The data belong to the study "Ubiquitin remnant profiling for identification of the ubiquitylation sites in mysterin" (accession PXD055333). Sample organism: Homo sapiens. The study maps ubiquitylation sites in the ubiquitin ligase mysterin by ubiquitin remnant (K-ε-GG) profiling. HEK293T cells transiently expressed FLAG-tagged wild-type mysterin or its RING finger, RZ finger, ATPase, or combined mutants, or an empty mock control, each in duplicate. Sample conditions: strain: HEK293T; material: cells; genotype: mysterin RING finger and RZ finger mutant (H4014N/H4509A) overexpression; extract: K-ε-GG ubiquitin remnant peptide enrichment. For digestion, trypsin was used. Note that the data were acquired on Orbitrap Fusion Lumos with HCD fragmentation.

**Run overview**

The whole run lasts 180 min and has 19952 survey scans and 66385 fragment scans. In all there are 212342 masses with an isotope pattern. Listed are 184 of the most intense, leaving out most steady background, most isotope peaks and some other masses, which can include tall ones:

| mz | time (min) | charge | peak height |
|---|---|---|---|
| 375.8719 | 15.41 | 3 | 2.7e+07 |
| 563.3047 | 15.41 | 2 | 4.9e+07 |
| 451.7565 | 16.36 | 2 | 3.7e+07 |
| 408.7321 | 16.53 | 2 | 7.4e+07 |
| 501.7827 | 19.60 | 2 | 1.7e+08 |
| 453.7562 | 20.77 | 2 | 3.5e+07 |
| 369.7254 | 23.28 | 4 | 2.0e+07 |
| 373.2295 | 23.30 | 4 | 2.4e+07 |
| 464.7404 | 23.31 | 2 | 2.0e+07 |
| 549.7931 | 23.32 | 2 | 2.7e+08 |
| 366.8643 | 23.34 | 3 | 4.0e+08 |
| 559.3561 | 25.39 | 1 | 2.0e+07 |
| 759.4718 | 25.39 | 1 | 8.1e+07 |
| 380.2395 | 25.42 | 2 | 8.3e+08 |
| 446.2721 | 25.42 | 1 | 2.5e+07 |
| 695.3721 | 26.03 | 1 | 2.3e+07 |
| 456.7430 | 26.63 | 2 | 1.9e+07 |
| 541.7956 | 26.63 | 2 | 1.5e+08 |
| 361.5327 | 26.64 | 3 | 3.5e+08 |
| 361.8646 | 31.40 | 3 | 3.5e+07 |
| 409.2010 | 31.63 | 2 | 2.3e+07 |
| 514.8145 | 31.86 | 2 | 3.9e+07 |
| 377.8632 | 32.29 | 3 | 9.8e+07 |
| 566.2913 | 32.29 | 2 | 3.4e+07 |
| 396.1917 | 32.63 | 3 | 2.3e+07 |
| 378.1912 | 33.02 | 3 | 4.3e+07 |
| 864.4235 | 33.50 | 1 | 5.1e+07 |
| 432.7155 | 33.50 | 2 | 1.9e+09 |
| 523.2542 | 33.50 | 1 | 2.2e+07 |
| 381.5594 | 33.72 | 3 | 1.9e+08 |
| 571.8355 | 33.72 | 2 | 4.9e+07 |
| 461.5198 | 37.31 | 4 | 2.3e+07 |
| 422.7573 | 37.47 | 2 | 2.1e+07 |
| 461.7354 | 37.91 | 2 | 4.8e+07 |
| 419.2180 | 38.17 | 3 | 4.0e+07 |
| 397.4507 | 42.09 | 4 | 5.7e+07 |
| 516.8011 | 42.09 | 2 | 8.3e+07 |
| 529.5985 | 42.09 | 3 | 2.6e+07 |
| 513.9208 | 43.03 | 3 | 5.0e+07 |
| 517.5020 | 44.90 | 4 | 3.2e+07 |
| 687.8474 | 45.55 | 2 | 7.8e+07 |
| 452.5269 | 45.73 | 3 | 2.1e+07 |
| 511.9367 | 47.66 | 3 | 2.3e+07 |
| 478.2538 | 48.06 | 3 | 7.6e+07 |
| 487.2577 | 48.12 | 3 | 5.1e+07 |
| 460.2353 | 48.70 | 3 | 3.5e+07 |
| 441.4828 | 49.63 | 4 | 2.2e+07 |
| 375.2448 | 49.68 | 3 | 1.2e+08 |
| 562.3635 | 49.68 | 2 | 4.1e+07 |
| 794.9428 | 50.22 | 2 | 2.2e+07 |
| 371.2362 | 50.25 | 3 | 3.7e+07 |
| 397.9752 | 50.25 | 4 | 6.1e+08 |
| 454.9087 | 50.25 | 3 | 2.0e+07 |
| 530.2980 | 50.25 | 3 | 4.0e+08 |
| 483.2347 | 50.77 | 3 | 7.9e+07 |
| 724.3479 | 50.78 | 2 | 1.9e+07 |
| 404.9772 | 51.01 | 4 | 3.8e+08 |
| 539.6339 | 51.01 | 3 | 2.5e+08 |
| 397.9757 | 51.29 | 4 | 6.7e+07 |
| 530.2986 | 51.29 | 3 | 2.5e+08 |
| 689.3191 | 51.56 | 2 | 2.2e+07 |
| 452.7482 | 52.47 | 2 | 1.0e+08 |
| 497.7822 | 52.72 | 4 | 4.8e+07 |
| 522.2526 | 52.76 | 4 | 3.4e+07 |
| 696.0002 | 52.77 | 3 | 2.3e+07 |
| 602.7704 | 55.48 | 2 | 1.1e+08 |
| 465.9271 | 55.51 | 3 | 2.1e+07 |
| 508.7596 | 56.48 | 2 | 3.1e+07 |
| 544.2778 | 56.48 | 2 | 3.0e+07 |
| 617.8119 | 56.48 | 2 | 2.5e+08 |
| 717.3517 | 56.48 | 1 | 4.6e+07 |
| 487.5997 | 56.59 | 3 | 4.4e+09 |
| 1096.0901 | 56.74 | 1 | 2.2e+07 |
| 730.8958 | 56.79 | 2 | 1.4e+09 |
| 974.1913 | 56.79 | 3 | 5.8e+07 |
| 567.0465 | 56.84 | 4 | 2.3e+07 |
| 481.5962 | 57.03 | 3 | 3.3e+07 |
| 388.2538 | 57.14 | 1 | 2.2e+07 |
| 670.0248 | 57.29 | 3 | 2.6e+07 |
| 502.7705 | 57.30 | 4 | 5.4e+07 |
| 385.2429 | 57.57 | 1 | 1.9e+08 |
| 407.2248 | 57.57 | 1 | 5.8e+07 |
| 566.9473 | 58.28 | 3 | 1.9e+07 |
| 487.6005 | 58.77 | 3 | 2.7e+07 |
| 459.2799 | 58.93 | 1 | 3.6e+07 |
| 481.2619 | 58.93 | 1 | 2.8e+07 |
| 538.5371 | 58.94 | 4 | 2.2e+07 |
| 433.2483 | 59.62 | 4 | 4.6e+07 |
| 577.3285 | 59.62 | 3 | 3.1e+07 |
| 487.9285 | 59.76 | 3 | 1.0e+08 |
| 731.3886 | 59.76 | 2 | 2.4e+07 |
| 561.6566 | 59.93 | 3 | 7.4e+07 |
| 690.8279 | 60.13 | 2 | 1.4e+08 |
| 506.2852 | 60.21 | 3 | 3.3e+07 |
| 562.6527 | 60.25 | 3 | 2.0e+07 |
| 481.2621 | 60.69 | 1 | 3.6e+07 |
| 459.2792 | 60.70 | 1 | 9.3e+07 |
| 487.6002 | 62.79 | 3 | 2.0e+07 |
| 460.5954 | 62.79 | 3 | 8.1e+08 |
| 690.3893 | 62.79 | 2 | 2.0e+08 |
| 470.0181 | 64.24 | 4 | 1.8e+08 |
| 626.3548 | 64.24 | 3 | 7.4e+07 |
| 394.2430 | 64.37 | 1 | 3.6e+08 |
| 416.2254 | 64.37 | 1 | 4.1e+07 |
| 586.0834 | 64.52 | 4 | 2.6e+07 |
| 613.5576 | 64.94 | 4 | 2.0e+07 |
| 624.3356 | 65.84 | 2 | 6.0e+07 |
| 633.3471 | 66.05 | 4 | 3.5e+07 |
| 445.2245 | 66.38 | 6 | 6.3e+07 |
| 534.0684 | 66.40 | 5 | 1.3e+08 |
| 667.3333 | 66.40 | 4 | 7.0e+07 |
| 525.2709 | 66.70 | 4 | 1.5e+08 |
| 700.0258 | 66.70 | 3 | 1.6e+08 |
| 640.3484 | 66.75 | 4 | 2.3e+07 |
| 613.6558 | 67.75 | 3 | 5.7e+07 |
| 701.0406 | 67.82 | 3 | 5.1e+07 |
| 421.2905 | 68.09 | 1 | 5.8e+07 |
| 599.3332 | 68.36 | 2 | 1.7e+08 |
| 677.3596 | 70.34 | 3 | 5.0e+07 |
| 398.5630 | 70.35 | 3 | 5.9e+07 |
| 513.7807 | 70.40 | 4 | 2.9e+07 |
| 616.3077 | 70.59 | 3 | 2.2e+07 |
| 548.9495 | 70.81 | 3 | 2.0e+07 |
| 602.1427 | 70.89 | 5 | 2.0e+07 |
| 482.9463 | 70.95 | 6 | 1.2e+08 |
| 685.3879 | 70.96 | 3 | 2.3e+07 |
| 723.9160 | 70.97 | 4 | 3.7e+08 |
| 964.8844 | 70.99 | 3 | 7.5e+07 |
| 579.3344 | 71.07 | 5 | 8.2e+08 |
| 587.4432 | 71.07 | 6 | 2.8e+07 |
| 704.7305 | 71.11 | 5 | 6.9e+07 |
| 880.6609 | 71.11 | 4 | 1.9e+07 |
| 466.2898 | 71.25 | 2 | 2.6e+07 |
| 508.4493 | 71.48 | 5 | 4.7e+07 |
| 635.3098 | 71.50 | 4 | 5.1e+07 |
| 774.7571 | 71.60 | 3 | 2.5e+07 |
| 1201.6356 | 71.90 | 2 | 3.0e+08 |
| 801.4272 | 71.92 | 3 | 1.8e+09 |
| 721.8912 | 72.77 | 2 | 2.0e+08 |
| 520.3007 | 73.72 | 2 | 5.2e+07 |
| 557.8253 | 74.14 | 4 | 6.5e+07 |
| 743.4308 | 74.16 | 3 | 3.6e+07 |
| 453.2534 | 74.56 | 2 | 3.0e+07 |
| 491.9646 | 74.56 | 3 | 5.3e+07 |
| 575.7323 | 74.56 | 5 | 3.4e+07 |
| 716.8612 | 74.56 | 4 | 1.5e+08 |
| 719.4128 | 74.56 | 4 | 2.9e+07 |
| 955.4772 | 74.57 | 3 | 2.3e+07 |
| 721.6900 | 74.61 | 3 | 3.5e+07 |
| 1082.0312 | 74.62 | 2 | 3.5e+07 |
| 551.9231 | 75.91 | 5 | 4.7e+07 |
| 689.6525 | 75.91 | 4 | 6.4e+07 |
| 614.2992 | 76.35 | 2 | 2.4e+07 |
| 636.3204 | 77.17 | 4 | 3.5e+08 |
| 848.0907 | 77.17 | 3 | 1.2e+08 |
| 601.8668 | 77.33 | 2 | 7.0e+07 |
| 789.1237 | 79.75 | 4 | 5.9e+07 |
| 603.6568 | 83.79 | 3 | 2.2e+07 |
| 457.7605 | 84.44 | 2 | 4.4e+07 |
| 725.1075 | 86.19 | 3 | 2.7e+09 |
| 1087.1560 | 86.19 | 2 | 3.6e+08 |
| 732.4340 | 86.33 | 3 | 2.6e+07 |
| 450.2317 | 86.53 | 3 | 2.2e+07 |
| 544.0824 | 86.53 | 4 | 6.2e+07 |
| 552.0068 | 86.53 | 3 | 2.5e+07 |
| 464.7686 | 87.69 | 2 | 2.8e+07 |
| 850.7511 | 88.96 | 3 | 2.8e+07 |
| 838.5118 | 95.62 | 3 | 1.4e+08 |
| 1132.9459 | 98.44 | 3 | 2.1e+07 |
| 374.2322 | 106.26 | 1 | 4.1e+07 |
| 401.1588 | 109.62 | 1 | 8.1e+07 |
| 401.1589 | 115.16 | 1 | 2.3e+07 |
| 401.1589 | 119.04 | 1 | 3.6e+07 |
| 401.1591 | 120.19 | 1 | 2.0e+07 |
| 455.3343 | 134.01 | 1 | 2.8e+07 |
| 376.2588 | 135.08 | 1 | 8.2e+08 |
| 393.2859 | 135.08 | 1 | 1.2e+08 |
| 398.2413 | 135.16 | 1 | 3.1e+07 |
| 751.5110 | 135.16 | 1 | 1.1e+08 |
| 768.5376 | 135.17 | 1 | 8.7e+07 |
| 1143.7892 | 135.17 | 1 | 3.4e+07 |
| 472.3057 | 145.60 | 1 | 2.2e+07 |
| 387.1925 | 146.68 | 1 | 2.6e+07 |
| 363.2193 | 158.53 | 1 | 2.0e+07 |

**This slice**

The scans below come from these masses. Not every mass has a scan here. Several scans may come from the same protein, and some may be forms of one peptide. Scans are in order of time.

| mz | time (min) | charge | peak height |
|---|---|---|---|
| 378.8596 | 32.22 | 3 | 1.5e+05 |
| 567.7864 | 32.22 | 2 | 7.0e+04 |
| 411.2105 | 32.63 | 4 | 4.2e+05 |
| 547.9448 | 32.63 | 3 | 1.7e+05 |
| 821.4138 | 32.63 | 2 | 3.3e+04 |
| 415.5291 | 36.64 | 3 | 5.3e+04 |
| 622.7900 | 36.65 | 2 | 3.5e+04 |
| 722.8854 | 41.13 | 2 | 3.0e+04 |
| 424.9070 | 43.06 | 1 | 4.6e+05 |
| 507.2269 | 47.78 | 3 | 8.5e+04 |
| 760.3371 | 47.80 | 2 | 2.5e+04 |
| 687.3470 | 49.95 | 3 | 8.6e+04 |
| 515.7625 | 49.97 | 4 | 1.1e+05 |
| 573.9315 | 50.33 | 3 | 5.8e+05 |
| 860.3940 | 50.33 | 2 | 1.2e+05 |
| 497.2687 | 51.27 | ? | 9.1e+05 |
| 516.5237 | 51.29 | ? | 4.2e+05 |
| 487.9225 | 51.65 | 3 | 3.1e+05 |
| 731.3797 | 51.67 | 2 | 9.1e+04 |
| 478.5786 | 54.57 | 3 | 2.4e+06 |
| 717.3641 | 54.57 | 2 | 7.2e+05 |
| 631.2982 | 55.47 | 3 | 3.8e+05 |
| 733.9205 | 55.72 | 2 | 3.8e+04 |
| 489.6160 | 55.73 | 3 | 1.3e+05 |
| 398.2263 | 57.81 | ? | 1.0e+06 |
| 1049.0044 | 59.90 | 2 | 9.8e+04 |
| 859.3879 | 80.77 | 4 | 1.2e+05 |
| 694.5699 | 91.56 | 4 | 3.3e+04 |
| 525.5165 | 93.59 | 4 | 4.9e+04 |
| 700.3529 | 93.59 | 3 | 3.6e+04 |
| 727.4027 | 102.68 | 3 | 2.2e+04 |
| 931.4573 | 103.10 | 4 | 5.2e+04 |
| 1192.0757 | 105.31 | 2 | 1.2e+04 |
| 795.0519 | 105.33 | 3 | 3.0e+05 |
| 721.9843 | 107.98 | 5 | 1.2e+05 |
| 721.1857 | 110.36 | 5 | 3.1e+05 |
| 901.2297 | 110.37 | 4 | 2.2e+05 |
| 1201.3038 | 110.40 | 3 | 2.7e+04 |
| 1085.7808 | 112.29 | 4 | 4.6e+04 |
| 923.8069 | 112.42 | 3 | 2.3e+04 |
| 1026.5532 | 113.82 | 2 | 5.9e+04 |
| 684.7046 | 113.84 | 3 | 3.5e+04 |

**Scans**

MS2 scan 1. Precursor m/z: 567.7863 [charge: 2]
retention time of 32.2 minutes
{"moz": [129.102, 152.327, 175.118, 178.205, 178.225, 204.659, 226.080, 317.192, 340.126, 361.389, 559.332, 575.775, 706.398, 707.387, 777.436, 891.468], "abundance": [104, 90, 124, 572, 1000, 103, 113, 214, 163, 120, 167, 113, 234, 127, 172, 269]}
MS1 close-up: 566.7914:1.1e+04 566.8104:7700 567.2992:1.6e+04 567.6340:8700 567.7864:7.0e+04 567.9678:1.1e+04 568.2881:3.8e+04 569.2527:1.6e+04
Likeliest peptide: ENNAFK(+114.04)AAR
Est. probability: 99%
Other candidates: n/a
Source protein: Xaa-Pro aminopeptidase 3 (XPNPEP3, Q9NQH7)
Peak assignments: y1+ = 175.118; y3+ = 317.192; y4+ = 559.332; y5+ = 706.398; y6+ = 777.436; y7+ = 891.468; b2-H2O+ = 226.080; b3-H2O+ = 340.126

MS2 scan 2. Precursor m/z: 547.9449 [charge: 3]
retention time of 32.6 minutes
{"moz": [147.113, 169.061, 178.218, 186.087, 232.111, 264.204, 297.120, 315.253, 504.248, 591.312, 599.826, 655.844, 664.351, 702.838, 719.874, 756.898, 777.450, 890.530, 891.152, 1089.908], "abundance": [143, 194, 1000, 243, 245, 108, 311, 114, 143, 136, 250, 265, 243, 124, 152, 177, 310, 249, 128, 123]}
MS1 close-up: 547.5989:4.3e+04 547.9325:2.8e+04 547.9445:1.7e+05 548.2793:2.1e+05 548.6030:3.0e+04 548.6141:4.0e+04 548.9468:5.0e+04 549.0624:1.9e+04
Likeliest peptide: EGQENGHITTK(+114.04)SVK
Est. probability: 90%
Other candidates: n/a
Source protein: Cation-independent mannose-6-phosphate receptor (IGF2R, P11717)
Peak assignments: y1+ = 147.113; y6+ = 777.450; y7+ = 890.530; y10++ = 599.826; y11++ = 664.351; y13++ = 756.898; y10-NH3++ = 591.312; y11-NH3++ = 655.844; y12-NH3++ = 719.874; b2-H2O+ = 169.061; b3-H2O+ = 297.120; GQ internal = 186.087

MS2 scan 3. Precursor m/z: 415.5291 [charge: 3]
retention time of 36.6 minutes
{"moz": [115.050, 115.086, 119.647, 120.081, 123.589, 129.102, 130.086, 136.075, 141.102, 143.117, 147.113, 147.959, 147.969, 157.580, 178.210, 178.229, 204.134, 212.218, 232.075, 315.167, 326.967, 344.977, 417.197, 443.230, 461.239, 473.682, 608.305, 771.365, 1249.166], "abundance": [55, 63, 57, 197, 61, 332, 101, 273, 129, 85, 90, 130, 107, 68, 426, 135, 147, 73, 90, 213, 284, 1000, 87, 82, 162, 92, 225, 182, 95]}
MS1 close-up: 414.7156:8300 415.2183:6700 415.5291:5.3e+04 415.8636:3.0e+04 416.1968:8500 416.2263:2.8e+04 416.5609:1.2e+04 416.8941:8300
Likeliest peptide: AC(+57.02)K(+114.04)YFEQGK
Est. probability: 99%
Other candidates: n/a
Source protein: E3 ubiquitin-protein ligase makorin-2 (MKRN2, Q9H000)
Peak assignments: y1+ = 147.113; y2+ = 204.134; y4+ = 461.239; y5+ = 608.305; y6+ = 771.365; b2+ = 232.075; y1-H2O+ = 129.102; y1-NH3+ = 130.086; y3-NH3+ = 315.167; y4-H2O+ = 443.230; imm(F) = 120.081; imm(Y) = 136.075

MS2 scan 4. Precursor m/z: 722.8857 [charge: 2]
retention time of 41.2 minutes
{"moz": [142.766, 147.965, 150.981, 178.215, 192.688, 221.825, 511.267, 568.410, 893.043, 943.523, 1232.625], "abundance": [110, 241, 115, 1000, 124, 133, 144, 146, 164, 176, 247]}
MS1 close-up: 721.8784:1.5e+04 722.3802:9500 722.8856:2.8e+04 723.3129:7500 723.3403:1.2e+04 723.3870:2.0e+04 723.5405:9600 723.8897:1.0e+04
Likeliest peptide: LVSSDPEINTK(+114.04)K
Est. probability: 55%
Other candidates: LVSSDPEINTKK(+114.04) 5%
Localization is not certain.
Source protein: Nuclear migration protein nudC (NUDC, Q9Y266), if the peptide is right
Peak assignments under the best match: y7+ = 943.523; y10+ = 1232.625

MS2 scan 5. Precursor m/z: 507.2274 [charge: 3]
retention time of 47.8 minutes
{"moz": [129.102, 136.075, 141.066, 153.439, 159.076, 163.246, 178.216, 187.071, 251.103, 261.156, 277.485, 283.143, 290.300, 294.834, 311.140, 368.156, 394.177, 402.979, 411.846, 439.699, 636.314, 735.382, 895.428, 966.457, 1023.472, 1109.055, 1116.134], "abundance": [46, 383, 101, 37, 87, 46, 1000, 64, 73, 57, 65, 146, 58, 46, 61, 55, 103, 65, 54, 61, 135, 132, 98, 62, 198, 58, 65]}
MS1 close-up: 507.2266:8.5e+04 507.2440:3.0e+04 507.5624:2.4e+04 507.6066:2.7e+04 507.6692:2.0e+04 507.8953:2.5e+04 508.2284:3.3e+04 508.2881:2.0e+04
Likeliest peptide: ADYFGAC(+57.02)VK(+114.04)C(+57.02)SK
Est. probability: 98%
Other candidates: n/a
Source protein: LIM domain-containing protein 1 (LIMD1, Q9UGP4)
Peak assignments: y3+ = 394.177; y4+ = 636.314; y5+ = 735.382; y7+ = 966.457; y8+ = 1023.472; b2+ = 187.071; y1-H2O+ = 129.102; y6-NH3++ = 439.699; a2+ = 159.076; imm(Y) = 136.075

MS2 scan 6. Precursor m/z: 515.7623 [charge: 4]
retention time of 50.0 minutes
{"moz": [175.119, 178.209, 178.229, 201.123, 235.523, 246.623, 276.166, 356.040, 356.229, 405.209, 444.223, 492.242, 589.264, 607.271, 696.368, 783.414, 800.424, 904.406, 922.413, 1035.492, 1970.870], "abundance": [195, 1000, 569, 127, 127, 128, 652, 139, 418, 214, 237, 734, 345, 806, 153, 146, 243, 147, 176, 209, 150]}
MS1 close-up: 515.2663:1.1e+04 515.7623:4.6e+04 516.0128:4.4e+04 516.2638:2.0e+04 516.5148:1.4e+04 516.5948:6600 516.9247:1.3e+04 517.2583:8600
Likeliest peptide: KINPENSK(+114.04)LSDLDSETR
Est. probability: 90%
Other candidates: K(+114.04)INPENSKLSDLDSETR 10%
Localization is not certain.
Source protein: Nuclear migration protein nudC (NUDC, Q9Y266)
Peak assignments under the best match: y1+ = 175.119; y2+ = 276.166; y3+ = 405.209; y4+ = 492.242; y4++ = 246.623; y5+ = 607.271; y8+ = 922.413; y9+ = 1035.492; b3+ = 356.229; b6+ = 696.368; y5-H2O+ = 589.264; y8-H2O+ = 904.406; LS internal = 201.123; NSK(+114.04) internal = 444.223

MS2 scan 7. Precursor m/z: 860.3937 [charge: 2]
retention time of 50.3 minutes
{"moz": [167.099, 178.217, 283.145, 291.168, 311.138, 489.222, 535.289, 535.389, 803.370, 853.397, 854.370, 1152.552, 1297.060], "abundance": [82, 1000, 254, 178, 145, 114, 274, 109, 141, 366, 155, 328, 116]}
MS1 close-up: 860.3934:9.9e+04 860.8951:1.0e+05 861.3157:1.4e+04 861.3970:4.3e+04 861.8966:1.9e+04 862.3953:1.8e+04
Likeliest peptide: YFEQGK(+114.04)GTC(+57.02)PFGSK
Est. probability: 90%
Other candidates: n/a
Source protein: E3 ubiquitin-protein ligase makorin-2 (MKRN2, Q9H000)
Peak assignments: y3+ = 291.168; y5+ = 535.289; y8+ = 853.397; y10+ = 1152.552; b2+ = 311.138; a2+ = 283.145

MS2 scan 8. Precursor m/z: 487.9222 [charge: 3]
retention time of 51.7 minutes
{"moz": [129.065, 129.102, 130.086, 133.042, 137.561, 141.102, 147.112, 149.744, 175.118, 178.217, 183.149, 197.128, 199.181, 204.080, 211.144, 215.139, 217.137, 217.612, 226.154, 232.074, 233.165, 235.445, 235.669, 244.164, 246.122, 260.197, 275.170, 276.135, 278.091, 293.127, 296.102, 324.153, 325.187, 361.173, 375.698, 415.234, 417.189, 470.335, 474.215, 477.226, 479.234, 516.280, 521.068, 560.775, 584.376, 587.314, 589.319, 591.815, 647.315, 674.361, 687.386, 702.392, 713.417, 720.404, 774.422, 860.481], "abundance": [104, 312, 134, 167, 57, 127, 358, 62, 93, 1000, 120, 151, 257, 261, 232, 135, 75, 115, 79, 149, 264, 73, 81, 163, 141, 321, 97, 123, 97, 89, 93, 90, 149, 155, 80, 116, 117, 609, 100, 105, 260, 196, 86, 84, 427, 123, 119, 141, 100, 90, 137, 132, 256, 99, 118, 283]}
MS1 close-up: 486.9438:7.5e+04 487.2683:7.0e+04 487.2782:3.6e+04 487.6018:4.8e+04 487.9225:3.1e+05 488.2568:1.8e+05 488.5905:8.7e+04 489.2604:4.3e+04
Likeliest peptide: C(+57.02)AK(+114.04)QFENPIIK
Est. probability: 99%
Other candidates: n/a
Source protein: E3 ubiquitin-protein ligase makorin-2 (MKRN2, Q9H000)
Peak assignments: y1+ = 147.112; y2+ = 260.197; y4+ = 470.335; y4++ = 235.669; y5+ = 584.376; y6+ = 713.417; y7+ = 860.481; b2+ = 232.074; b3+ = 474.215; y1-H2O+ = 129.102; y1-NH3+ = 130.086; b4-NH3++ = 293.127; a1+ = 133.042; a2+ = 204.080; NPI internal = 325.187; K(+114.04)QFE internal = 647.315

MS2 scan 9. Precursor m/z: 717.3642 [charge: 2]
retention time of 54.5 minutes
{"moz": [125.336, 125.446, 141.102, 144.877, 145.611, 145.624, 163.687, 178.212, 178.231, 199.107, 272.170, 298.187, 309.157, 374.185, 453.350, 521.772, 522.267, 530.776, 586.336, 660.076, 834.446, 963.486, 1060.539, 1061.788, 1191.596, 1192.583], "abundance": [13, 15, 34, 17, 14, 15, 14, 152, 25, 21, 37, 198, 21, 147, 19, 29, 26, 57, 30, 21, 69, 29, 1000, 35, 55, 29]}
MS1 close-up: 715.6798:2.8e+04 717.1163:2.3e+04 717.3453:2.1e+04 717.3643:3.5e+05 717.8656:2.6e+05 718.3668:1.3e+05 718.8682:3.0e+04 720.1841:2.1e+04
Likeliest peptide: K(+114.04)MPETFSNLPR
Est. probability: 99%
Other candidates: n/a
Source protein: NEDD4 family-interacting protein 1 (NDFIP1, Q9BT67)
Peak assignments: y2+ = 272.170; y5+ = 586.336; y7+ = 834.446; y8+ = 963.486; y9+ = 1060.539; y9++ = 530.776; y10+ = 1191.596; b2+ = 374.185; y9-H2O++ = 521.772; y9-NH3++ = 522.267

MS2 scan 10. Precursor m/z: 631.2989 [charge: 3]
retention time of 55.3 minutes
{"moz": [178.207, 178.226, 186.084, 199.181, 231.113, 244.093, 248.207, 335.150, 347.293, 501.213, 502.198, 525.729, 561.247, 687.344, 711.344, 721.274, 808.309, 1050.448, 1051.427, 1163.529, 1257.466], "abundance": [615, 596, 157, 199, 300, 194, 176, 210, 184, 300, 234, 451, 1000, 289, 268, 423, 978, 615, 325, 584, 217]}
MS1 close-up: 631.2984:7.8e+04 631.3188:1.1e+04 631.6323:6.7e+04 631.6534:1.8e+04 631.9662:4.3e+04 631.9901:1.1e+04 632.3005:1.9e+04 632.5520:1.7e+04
Likeliest peptide: QFENPIIK(+114.04)SC(+57.02)PEC(+57.02)R
Est. probability: 99%
Other candidates: n/a
Source protein: E3 ubiquitin-protein ligase makorin-2 (MKRN2, Q9H000)
Peak assignments: y2+ = 335.150; y4+ = 561.247; y5+ = 721.274; y6+ = 808.309; y7+ = 1050.448; y7++ = 525.729; y8+ = 1163.529; y10++ = 687.344; b4-H2O+ = 501.213; b4-NH3+ = 502.198; b6-H2O+ = 711.344; EN internal = 244.093

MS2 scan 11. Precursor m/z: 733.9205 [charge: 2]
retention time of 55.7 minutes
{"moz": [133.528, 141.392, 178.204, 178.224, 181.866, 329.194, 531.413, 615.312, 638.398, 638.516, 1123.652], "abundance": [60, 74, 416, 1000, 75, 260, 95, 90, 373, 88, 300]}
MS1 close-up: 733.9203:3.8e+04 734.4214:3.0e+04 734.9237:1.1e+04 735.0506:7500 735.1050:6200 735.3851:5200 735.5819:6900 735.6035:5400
Likeliest peptide: TK(+114.04)AEATIPLVPGR
Est. probability: 90%
Other candidates: n/a
Source protein: NEDD4 family-interacting protein 1 (NDFIP1, Q9BT67)
Peak assignments: y3+ = 329.194; y6+ = 638.398; y11+ = 1123.652; b5+ = 615.312

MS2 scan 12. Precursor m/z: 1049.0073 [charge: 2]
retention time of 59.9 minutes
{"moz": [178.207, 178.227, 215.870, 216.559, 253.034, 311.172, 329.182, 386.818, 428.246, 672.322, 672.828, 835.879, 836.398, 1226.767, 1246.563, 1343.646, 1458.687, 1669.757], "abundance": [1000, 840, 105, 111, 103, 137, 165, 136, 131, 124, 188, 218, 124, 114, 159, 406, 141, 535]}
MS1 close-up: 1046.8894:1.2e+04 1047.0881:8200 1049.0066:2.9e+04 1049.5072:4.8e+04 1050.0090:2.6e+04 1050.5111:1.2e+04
Likeliest peptide: LSQVPDNPPDYQK(+114.04)YYR
Est. probability: 90%
Other candidates: n/a
Source protein: Lanosterol synthase (LSS, P48449)
Peak assignments: y8+ = 1246.563; y9+ = 1343.646; y9++ = 672.322; y12+ = 1669.757; b3+ = 329.182; b4+ = 428.246; b3-H2O+ = 311.172; y9++ M+1 = 672.828

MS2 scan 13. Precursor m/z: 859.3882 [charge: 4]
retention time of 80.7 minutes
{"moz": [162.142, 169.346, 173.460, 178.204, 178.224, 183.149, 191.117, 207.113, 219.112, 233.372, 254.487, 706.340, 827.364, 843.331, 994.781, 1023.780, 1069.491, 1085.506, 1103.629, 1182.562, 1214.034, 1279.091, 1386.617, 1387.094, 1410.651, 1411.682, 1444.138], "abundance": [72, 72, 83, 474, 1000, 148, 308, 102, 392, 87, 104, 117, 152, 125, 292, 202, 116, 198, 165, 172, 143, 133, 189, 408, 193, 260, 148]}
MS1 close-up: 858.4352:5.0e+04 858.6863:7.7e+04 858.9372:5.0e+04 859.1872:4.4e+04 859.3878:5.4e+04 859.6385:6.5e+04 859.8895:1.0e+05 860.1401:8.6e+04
Likeliest peptide: FAFSPLSEEEEEDEQKEPMLK(+114.04)ESFEGMK
Est. probability: 90%
Other candidates: n/a
Source protein: Transmembrane protein 87A (TMEM87A, Q8NBN3)
Peak assignments: y7+ = 827.364; y8+ = 1069.491; y9+ = 1182.562; y11+ = 1410.651; y19++ = 1214.034; y22++ = 1386.617; y24+++ = 994.781; y25+++ = 1023.780; b2+ = 219.112; a2+ = 191.117

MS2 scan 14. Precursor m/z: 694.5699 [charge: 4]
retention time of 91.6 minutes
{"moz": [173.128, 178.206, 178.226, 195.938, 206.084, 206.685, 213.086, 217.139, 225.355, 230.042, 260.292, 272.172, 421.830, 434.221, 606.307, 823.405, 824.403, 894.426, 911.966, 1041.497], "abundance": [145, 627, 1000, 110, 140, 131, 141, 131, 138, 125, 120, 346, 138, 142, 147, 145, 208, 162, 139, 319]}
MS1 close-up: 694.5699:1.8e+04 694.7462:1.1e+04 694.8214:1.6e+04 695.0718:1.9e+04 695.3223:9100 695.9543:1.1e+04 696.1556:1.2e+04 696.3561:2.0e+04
Likeliest peptide: IC(+57.02)MLTFEHEMEK(+114.04)AFAFQASQDK
Est. probability: 60%
Other candidates: n/a
Source protein: E3 ubiquitin-protein ligase makorin-2 (MKRN2, Q9H000), if the peptide is right
Peak assignments: y7+ = 823.405; y8+ = 894.426; y9+ = 1041.497

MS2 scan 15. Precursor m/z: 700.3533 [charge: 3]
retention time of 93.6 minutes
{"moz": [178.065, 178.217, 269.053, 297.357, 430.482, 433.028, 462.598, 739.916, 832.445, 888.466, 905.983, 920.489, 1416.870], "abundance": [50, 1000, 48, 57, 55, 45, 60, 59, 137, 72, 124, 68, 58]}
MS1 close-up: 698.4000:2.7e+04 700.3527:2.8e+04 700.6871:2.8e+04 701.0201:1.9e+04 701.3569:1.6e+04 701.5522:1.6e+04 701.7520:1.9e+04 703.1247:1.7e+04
Likeliest peptide: C(+57.02)QFANGIFQLWFHFKR
Est. probability: 90%
Other candidates: n/a
Source protein: Splicing factor Cactin (CACTIN, Q8WUQ7)
Peak assignments: y6+ = 920.489; y11++ = 739.916; y13++ = 832.445; y14++ = 905.983

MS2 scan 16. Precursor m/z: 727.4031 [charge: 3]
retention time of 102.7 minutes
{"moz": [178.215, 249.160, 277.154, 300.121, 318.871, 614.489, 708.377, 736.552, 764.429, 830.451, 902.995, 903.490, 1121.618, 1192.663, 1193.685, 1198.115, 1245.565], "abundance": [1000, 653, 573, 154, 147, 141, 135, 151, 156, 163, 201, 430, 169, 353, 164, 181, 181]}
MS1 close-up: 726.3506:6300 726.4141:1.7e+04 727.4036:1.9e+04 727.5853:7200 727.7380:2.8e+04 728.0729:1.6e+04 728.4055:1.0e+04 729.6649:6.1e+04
Likeliest peptide: YLVPSDITVAQFMWIIRK
Est. probability: 60%
Other candidates: n/a
Source protein: Gamma-aminobutyric acid receptor-associated protein-like 2 (GABARAPL2, P60520), if the peptide is right
Peak assignments: y8+ = 1121.618; y9+ = 1192.663; y15++ = 902.995; b2+ = 277.154; a2+ = 249.160; PSD internal = 300.121; y15++ M+1 = 903.490

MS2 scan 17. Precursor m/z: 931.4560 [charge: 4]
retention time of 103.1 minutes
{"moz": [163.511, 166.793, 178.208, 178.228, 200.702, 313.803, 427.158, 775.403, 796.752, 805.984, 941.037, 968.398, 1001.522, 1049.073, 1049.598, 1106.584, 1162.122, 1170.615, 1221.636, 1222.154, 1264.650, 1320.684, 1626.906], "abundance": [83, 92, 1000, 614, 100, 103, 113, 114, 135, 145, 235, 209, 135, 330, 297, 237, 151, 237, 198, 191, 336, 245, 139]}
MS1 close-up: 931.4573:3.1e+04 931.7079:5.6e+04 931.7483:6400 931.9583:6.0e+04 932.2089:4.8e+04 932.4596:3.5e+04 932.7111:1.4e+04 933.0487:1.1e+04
Likeliest peptide: NC(+57.02)C(+57.02)YLWAVQSTQDSEGDVLSLHLLQLAFGNRK
Est. probability: 60%
Other candidates: n/a
Source protein: Protein ELYS (AHCTF1, Q8WYP5), if the peptide is right
Peak assignments: y17++ = 941.037; y19++ = 1049.073; y20++ = 1106.584; y21++ = 1170.615; y23++ = 1264.650

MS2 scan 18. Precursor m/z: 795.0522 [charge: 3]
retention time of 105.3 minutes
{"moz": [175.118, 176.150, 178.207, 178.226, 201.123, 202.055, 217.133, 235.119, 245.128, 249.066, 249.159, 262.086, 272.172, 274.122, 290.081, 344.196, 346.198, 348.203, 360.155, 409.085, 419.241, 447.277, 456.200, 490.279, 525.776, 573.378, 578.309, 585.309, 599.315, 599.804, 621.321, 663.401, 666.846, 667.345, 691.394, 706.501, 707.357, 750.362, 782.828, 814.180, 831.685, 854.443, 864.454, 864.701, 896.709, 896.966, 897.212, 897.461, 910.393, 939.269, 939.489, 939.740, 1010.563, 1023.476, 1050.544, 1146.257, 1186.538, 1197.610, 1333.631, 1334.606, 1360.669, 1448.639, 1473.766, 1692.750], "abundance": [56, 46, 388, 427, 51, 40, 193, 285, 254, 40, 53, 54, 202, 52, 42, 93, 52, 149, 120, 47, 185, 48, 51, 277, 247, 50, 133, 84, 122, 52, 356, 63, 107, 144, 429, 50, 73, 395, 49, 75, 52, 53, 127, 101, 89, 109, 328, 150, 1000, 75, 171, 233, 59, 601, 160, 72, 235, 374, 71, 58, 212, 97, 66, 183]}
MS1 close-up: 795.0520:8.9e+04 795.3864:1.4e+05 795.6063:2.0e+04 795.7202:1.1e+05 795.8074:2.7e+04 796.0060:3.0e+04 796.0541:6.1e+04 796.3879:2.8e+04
Likeliest peptide: PFVPHIPFDFYLC(+57.02)EMAFPR
Est. probability: 90%
Other candidates: n/a
Source protein: Interleukin enhancer-binding factor 2 (ILF2, Q12905)
Peak assignments: y1+ = 175.118; y2+ = 272.172; y3+ = 419.241; y4+ = 490.279; y5+ = 621.321; y6+ = 750.362; y7+ = 910.393; y8+ = 1023.476; y9+ = 1186.538; y11+ = 1448.639; y13+ = 1692.750; b2+ = 245.128; b3+ = 344.196; b5+ = 578.309; b6+ = 691.394; b6++ = 346.198; b9+ = 1050.544; b9++ = 525.776; b10+ = 1197.610; b10++ = 599.315; b11+ = 1360.669; b12+ = 1473.766; a2+ = 217.133; a6+ = 663.401; PH internal = 235.119; C(+57.02)E-CO internal = 262.086; LC(+57.02) internal = 274.122; C(+57.02)E internal = 290.081; PHI internal = 348.203; PFD internal = 360.155; PHIPFD internal = 707.357

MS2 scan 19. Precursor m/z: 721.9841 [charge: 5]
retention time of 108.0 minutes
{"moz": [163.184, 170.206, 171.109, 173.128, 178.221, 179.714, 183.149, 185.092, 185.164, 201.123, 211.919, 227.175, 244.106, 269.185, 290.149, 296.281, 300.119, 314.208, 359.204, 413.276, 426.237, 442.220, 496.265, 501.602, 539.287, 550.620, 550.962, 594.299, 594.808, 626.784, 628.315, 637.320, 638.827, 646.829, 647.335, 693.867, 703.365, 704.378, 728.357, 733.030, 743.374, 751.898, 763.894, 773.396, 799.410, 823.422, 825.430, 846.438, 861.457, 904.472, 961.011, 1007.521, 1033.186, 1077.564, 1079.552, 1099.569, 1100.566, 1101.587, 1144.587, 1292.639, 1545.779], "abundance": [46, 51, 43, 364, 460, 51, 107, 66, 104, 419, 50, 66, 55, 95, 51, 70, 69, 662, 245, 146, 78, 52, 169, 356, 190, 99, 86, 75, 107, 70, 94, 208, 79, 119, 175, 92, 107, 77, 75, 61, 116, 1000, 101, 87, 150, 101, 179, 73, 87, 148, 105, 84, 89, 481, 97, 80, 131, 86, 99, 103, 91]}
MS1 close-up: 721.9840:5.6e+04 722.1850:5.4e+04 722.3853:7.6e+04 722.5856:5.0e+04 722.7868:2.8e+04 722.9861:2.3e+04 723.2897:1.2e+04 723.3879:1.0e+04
Likeliest peptide: SLLVPSDFLSVHLSW(+3.99)LSAFPLSQPFSLHHPSR
Est. probability: 35%
Other candidates: n/a
Source protein: Cell cycle and apoptosis regulator protein 2 (CCAR2, Q8N163), if the peptide is right
Peak assignments: y3+ = 359.204; y4+ = 496.265; y9+ = 1077.564; y9++ = 539.287; y11+ = 1292.639; y11++ = 646.829; y12++ = 703.365; y13++ = 751.898; y13+++ = 501.602; y14++ = 825.430; y14+++ = 550.620; y16++ = 904.472; y17++ = 961.011; y18+++ = 704.378; y19++ = 1099.569; b2+ = 201.123; b3+ = 314.208; b4+ = 413.276; b31+++ = 1144.587; y10-H2O++ = 594.299; y10-NH3++ = 594.808; y13-NH3++ = 743.374; a2+ = 173.128; PS internal = 185.092; LL internal = 227.175; PSD internal = 300.119; PLSQ internal = 426.237; y11++ M+1 = 647.335

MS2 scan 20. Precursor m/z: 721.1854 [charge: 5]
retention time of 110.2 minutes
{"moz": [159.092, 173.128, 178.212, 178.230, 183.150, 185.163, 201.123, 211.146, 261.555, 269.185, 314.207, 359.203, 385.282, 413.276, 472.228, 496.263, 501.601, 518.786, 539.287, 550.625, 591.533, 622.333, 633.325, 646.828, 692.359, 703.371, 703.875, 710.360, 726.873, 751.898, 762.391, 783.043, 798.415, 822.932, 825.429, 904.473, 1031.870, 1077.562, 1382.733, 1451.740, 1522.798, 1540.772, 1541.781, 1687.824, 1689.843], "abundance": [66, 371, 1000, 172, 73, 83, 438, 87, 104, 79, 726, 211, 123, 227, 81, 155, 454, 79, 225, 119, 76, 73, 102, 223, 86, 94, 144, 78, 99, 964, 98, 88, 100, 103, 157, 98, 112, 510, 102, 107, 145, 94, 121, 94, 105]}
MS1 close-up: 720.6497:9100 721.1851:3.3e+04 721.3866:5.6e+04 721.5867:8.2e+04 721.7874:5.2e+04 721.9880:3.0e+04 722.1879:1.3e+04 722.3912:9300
Likeliest peptide: SLLVPSDFLSVHLSWLSAFPLSQPFSLHHPSR
Est. probability: 90%
Other candidates: n/a
Source protein: Cell cycle and apoptosis regulator protein 2 (CCAR2, Q8N163)
Peak assignments: y3+ = 359.203; y4+ = 496.263; y5+ = 633.325; y9+ = 1077.562; y9++ = 539.287; y11++ = 646.828; y12++ = 703.371; y13++ = 751.898; y13+++ = 501.601; y14++ = 825.429; y14+++ = 550.625; y16++ = 904.473; b2+ = 201.123; b3+ = 314.207; b4+ = 413.276; a2+ = 173.128; a4+ = 385.282; PL-CO internal = 183.150; PL internal = 211.146; imm(W) = 159.092; y12++ M+1 = 703.875

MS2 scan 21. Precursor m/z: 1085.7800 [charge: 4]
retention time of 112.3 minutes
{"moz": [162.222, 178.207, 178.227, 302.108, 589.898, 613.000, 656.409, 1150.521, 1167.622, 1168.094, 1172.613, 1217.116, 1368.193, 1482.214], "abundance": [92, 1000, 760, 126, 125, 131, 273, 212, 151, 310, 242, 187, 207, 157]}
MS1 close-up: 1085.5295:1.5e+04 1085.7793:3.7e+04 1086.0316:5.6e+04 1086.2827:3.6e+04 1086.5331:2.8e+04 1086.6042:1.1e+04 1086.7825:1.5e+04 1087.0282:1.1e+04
Likeliest peptide: TVLNVTDEYDLLDDGGDAVFSQLTEK(+114.04)DVNC(+57.02)LEPWLIK isolated at M+1
Est. probability: 60%
Other candidates: n/a
Source protein: 3'-5' RNA helicase YTHDC2 (YTHDC2, Q9H6S0), if the peptide is right
Peak assignments: y5+ = 656.409; y9+ = 1172.613; y19++ = 1217.116; y25++ = 1482.214; b10+ = 1150.521

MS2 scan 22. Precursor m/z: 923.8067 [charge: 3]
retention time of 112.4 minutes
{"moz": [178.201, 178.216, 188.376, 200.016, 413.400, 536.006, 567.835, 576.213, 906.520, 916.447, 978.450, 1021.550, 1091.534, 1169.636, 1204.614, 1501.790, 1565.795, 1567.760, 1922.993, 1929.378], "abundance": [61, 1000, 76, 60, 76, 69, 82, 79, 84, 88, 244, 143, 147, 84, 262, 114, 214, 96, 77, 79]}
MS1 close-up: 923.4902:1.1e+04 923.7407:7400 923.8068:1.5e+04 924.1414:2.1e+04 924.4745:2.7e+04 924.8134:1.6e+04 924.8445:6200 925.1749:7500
Likeliest peptide: HEPIGVC(+57.02)GQIIPWNFPLLM(+15.99)FAWK
Est. probability: 60%
Other candidates: n/a
Source protein: Retinal dehydrogenase 2 (ALDH1A2, O94788), if the peptide is right
Peak assignments: y8+ = 1021.550; y12+ = 1565.795; b9+ = 978.450; b10+ = 1091.534; b11+ = 1204.614; y12-CH4SO+ = 1501.790

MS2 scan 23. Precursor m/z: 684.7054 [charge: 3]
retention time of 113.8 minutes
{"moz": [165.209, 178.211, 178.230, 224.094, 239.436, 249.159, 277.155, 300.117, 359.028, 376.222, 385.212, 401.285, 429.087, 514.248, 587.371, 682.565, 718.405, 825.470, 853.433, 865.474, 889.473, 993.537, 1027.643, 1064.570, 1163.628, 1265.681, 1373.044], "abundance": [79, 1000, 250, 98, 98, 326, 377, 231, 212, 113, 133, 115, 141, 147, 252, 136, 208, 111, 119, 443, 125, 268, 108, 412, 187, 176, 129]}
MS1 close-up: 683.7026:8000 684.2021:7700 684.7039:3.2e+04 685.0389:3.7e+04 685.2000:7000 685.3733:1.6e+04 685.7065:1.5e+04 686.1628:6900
Likeliest peptide: YLVPSDITVAQFMWIIR
Est. probability: 99%
Other candidates: n/a
Source protein: Gamma-aminobutyric acid receptor-associated protein-like 2 (GABARAPL2, P60520)
Peak assignments: y3+ = 401.285; y4+ = 587.371; y5+ = 718.405; y6+ = 865.474; y7+ = 993.537; y8+ = 1064.570; y9+ = 1163.628; b2+ = 277.155; b3+ = 376.222; b8+ = 889.473; a2+ = 249.159; PSD internal = 300.117; PSDIT internal = 514.248

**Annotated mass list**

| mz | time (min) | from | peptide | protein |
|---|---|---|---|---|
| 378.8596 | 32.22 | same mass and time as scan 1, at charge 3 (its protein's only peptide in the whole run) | ENNAFK(+114.04)AAR | XPNPEP3 (rests on one peptide) |
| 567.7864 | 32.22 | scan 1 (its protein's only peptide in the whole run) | ENNAFK(+114.04)AAR | XPNPEP3 (rests on one peptide) |
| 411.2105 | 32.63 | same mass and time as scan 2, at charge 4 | EGQENGHITTK(+114.04)SVK | IGF2R |
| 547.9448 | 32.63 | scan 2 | EGQENGHITTK(+114.04)SVK | IGF2R |
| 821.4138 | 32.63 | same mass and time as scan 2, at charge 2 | EGQENGHITTK(+114.04)SVK | IGF2R |
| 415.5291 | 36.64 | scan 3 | AC(+57.02)K(+114.04)YFEQGK | MKRN2 |
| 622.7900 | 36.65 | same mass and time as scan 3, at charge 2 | AC(+57.02)K(+114.04)YFEQGK | MKRN2 |
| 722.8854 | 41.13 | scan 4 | LVSSDPEINTK(+114.04)K (uncertain) | NUDC, if the peptide is right |
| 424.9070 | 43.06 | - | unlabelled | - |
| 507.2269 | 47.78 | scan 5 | ADYFGAC(+57.02)VK(+114.04)C(+57.02)SK | LIMD1 |
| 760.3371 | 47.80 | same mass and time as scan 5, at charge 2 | ADYFGAC(+57.02)VK(+114.04)C(+57.02)SK | LIMD1 |
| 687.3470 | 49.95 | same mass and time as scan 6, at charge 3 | KINPENSK(+114.04)LSDLDSETR (site uncertain) | NUDC |
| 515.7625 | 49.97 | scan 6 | KINPENSK(+114.04)LSDLDSETR (site uncertain) | NUDC |
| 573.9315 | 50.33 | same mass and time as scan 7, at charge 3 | YFEQGK(+114.04)GTC(+57.02)PFGSK | MKRN2 |
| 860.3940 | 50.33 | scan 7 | YFEQGK(+114.04)GTC(+57.02)PFGSK | MKRN2 |
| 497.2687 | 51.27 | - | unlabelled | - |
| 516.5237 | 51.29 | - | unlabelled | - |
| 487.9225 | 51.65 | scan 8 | C(+57.02)AK(+114.04)QFENPIIK | MKRN2 |
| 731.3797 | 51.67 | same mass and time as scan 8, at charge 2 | C(+57.02)AK(+114.04)QFENPIIK | MKRN2 |
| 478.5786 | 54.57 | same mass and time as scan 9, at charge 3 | K(+114.04)MPETFSNLPR | NDFIP1 |
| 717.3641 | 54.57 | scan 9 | K(+114.04)MPETFSNLPR | NDFIP1 |
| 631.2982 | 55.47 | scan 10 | QFENPIIK(+114.04)SC(+57.02)PEC(+57.02)R | MKRN2 |
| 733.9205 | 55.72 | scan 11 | TK(+114.04)AEATIPLVPGR | NDFIP1 |
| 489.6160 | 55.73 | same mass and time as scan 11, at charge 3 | TK(+114.04)AEATIPLVPGR | NDFIP1 |
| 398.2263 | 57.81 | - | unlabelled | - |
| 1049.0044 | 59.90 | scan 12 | LSQVPDNPPDYQK(+114.04)YYR | LSS |
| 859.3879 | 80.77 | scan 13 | FAFSPLSEEEEEDEQKEPMLK(+114.04)ESFEGMK | TMEM87A |
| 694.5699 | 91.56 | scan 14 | IC(+57.02)MLTFEHEMEK(+114.04)AFAFQASQDK (uncertain) | MKRN2, if the peptide is right |
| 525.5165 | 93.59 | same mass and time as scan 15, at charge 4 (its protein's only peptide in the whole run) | C(+57.02)QFANGIFQLWFHFKR | CACTIN (rests on one peptide) |
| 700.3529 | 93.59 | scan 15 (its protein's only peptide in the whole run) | C(+57.02)QFANGIFQLWFHFKR | CACTIN (rests on one peptide) |
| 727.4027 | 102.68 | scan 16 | YLVPSDITVAQFMWIIRK (uncertain) | GABARAPL2, if the peptide is right |
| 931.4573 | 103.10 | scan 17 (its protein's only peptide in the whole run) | NC(+57.02)C(+57.02)YLWAVQSTQDSEGDVLSLHLLQLAFGNRK (uncertain) | AHCTF1, if the peptide is right (rests on one peptide) |
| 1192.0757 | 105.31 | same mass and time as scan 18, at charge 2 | PFVPHIPFDFYLC(+57.02)EMAFPR | ILF2 |
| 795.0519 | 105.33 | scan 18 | PFVPHIPFDFYLC(+57.02)EMAFPR | ILF2 |
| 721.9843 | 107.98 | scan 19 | SLLVPSDFLSVHLSW(+3.99)LSAFPLSQPFSLHHPSR (only a guess) | CCAR2, if the peptide is right |
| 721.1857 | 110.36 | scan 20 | SLLVPSDFLSVHLSWLSAFPLSQPFSLHHPSR | CCAR2 |
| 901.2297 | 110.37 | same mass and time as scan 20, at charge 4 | SLLVPSDFLSVHLSWLSAFPLSQPFSLHHPSR | CCAR2 |
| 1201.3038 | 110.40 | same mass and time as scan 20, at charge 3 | SLLVPSDFLSVHLSWLSAFPLSQPFSLHHPSR | CCAR2 |
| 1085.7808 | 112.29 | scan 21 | TVLNVTDEYDLLDDGGDAVFSQLTEK(+114.04)DVNC(+57.02)LEPWLIK isolated at M+1 (uncertain) | YTHDC2, if the peptide is right |
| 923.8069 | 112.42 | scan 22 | HEPIGVC(+57.02)GQIIPWNFPLLM(+15.99)FAWK (uncertain) | ALDH1A2, if the peptide is right |
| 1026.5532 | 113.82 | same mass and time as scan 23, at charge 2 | YLVPSDITVAQFMWIIR | GABARAPL2 |
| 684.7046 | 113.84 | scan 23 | YLVPSDITVAQFMWIIR | GABARAPL2 |

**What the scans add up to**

- Scans 3, 7, 8 and 10: 4 peptides of E3 ubiquitin-protein ligase makorin-2 (MKRN2, Q9H000). These scans cover residues 276-292 and 326-342 of its 416 residues. Scan 14 may belong here too.
- Scans 9 and 11: 2 peptides of NEDD4 family-interacting protein 1 (NDFIP1, Q9BT67). These scans cover residues 82-94 and 204-214 of its 221 residues.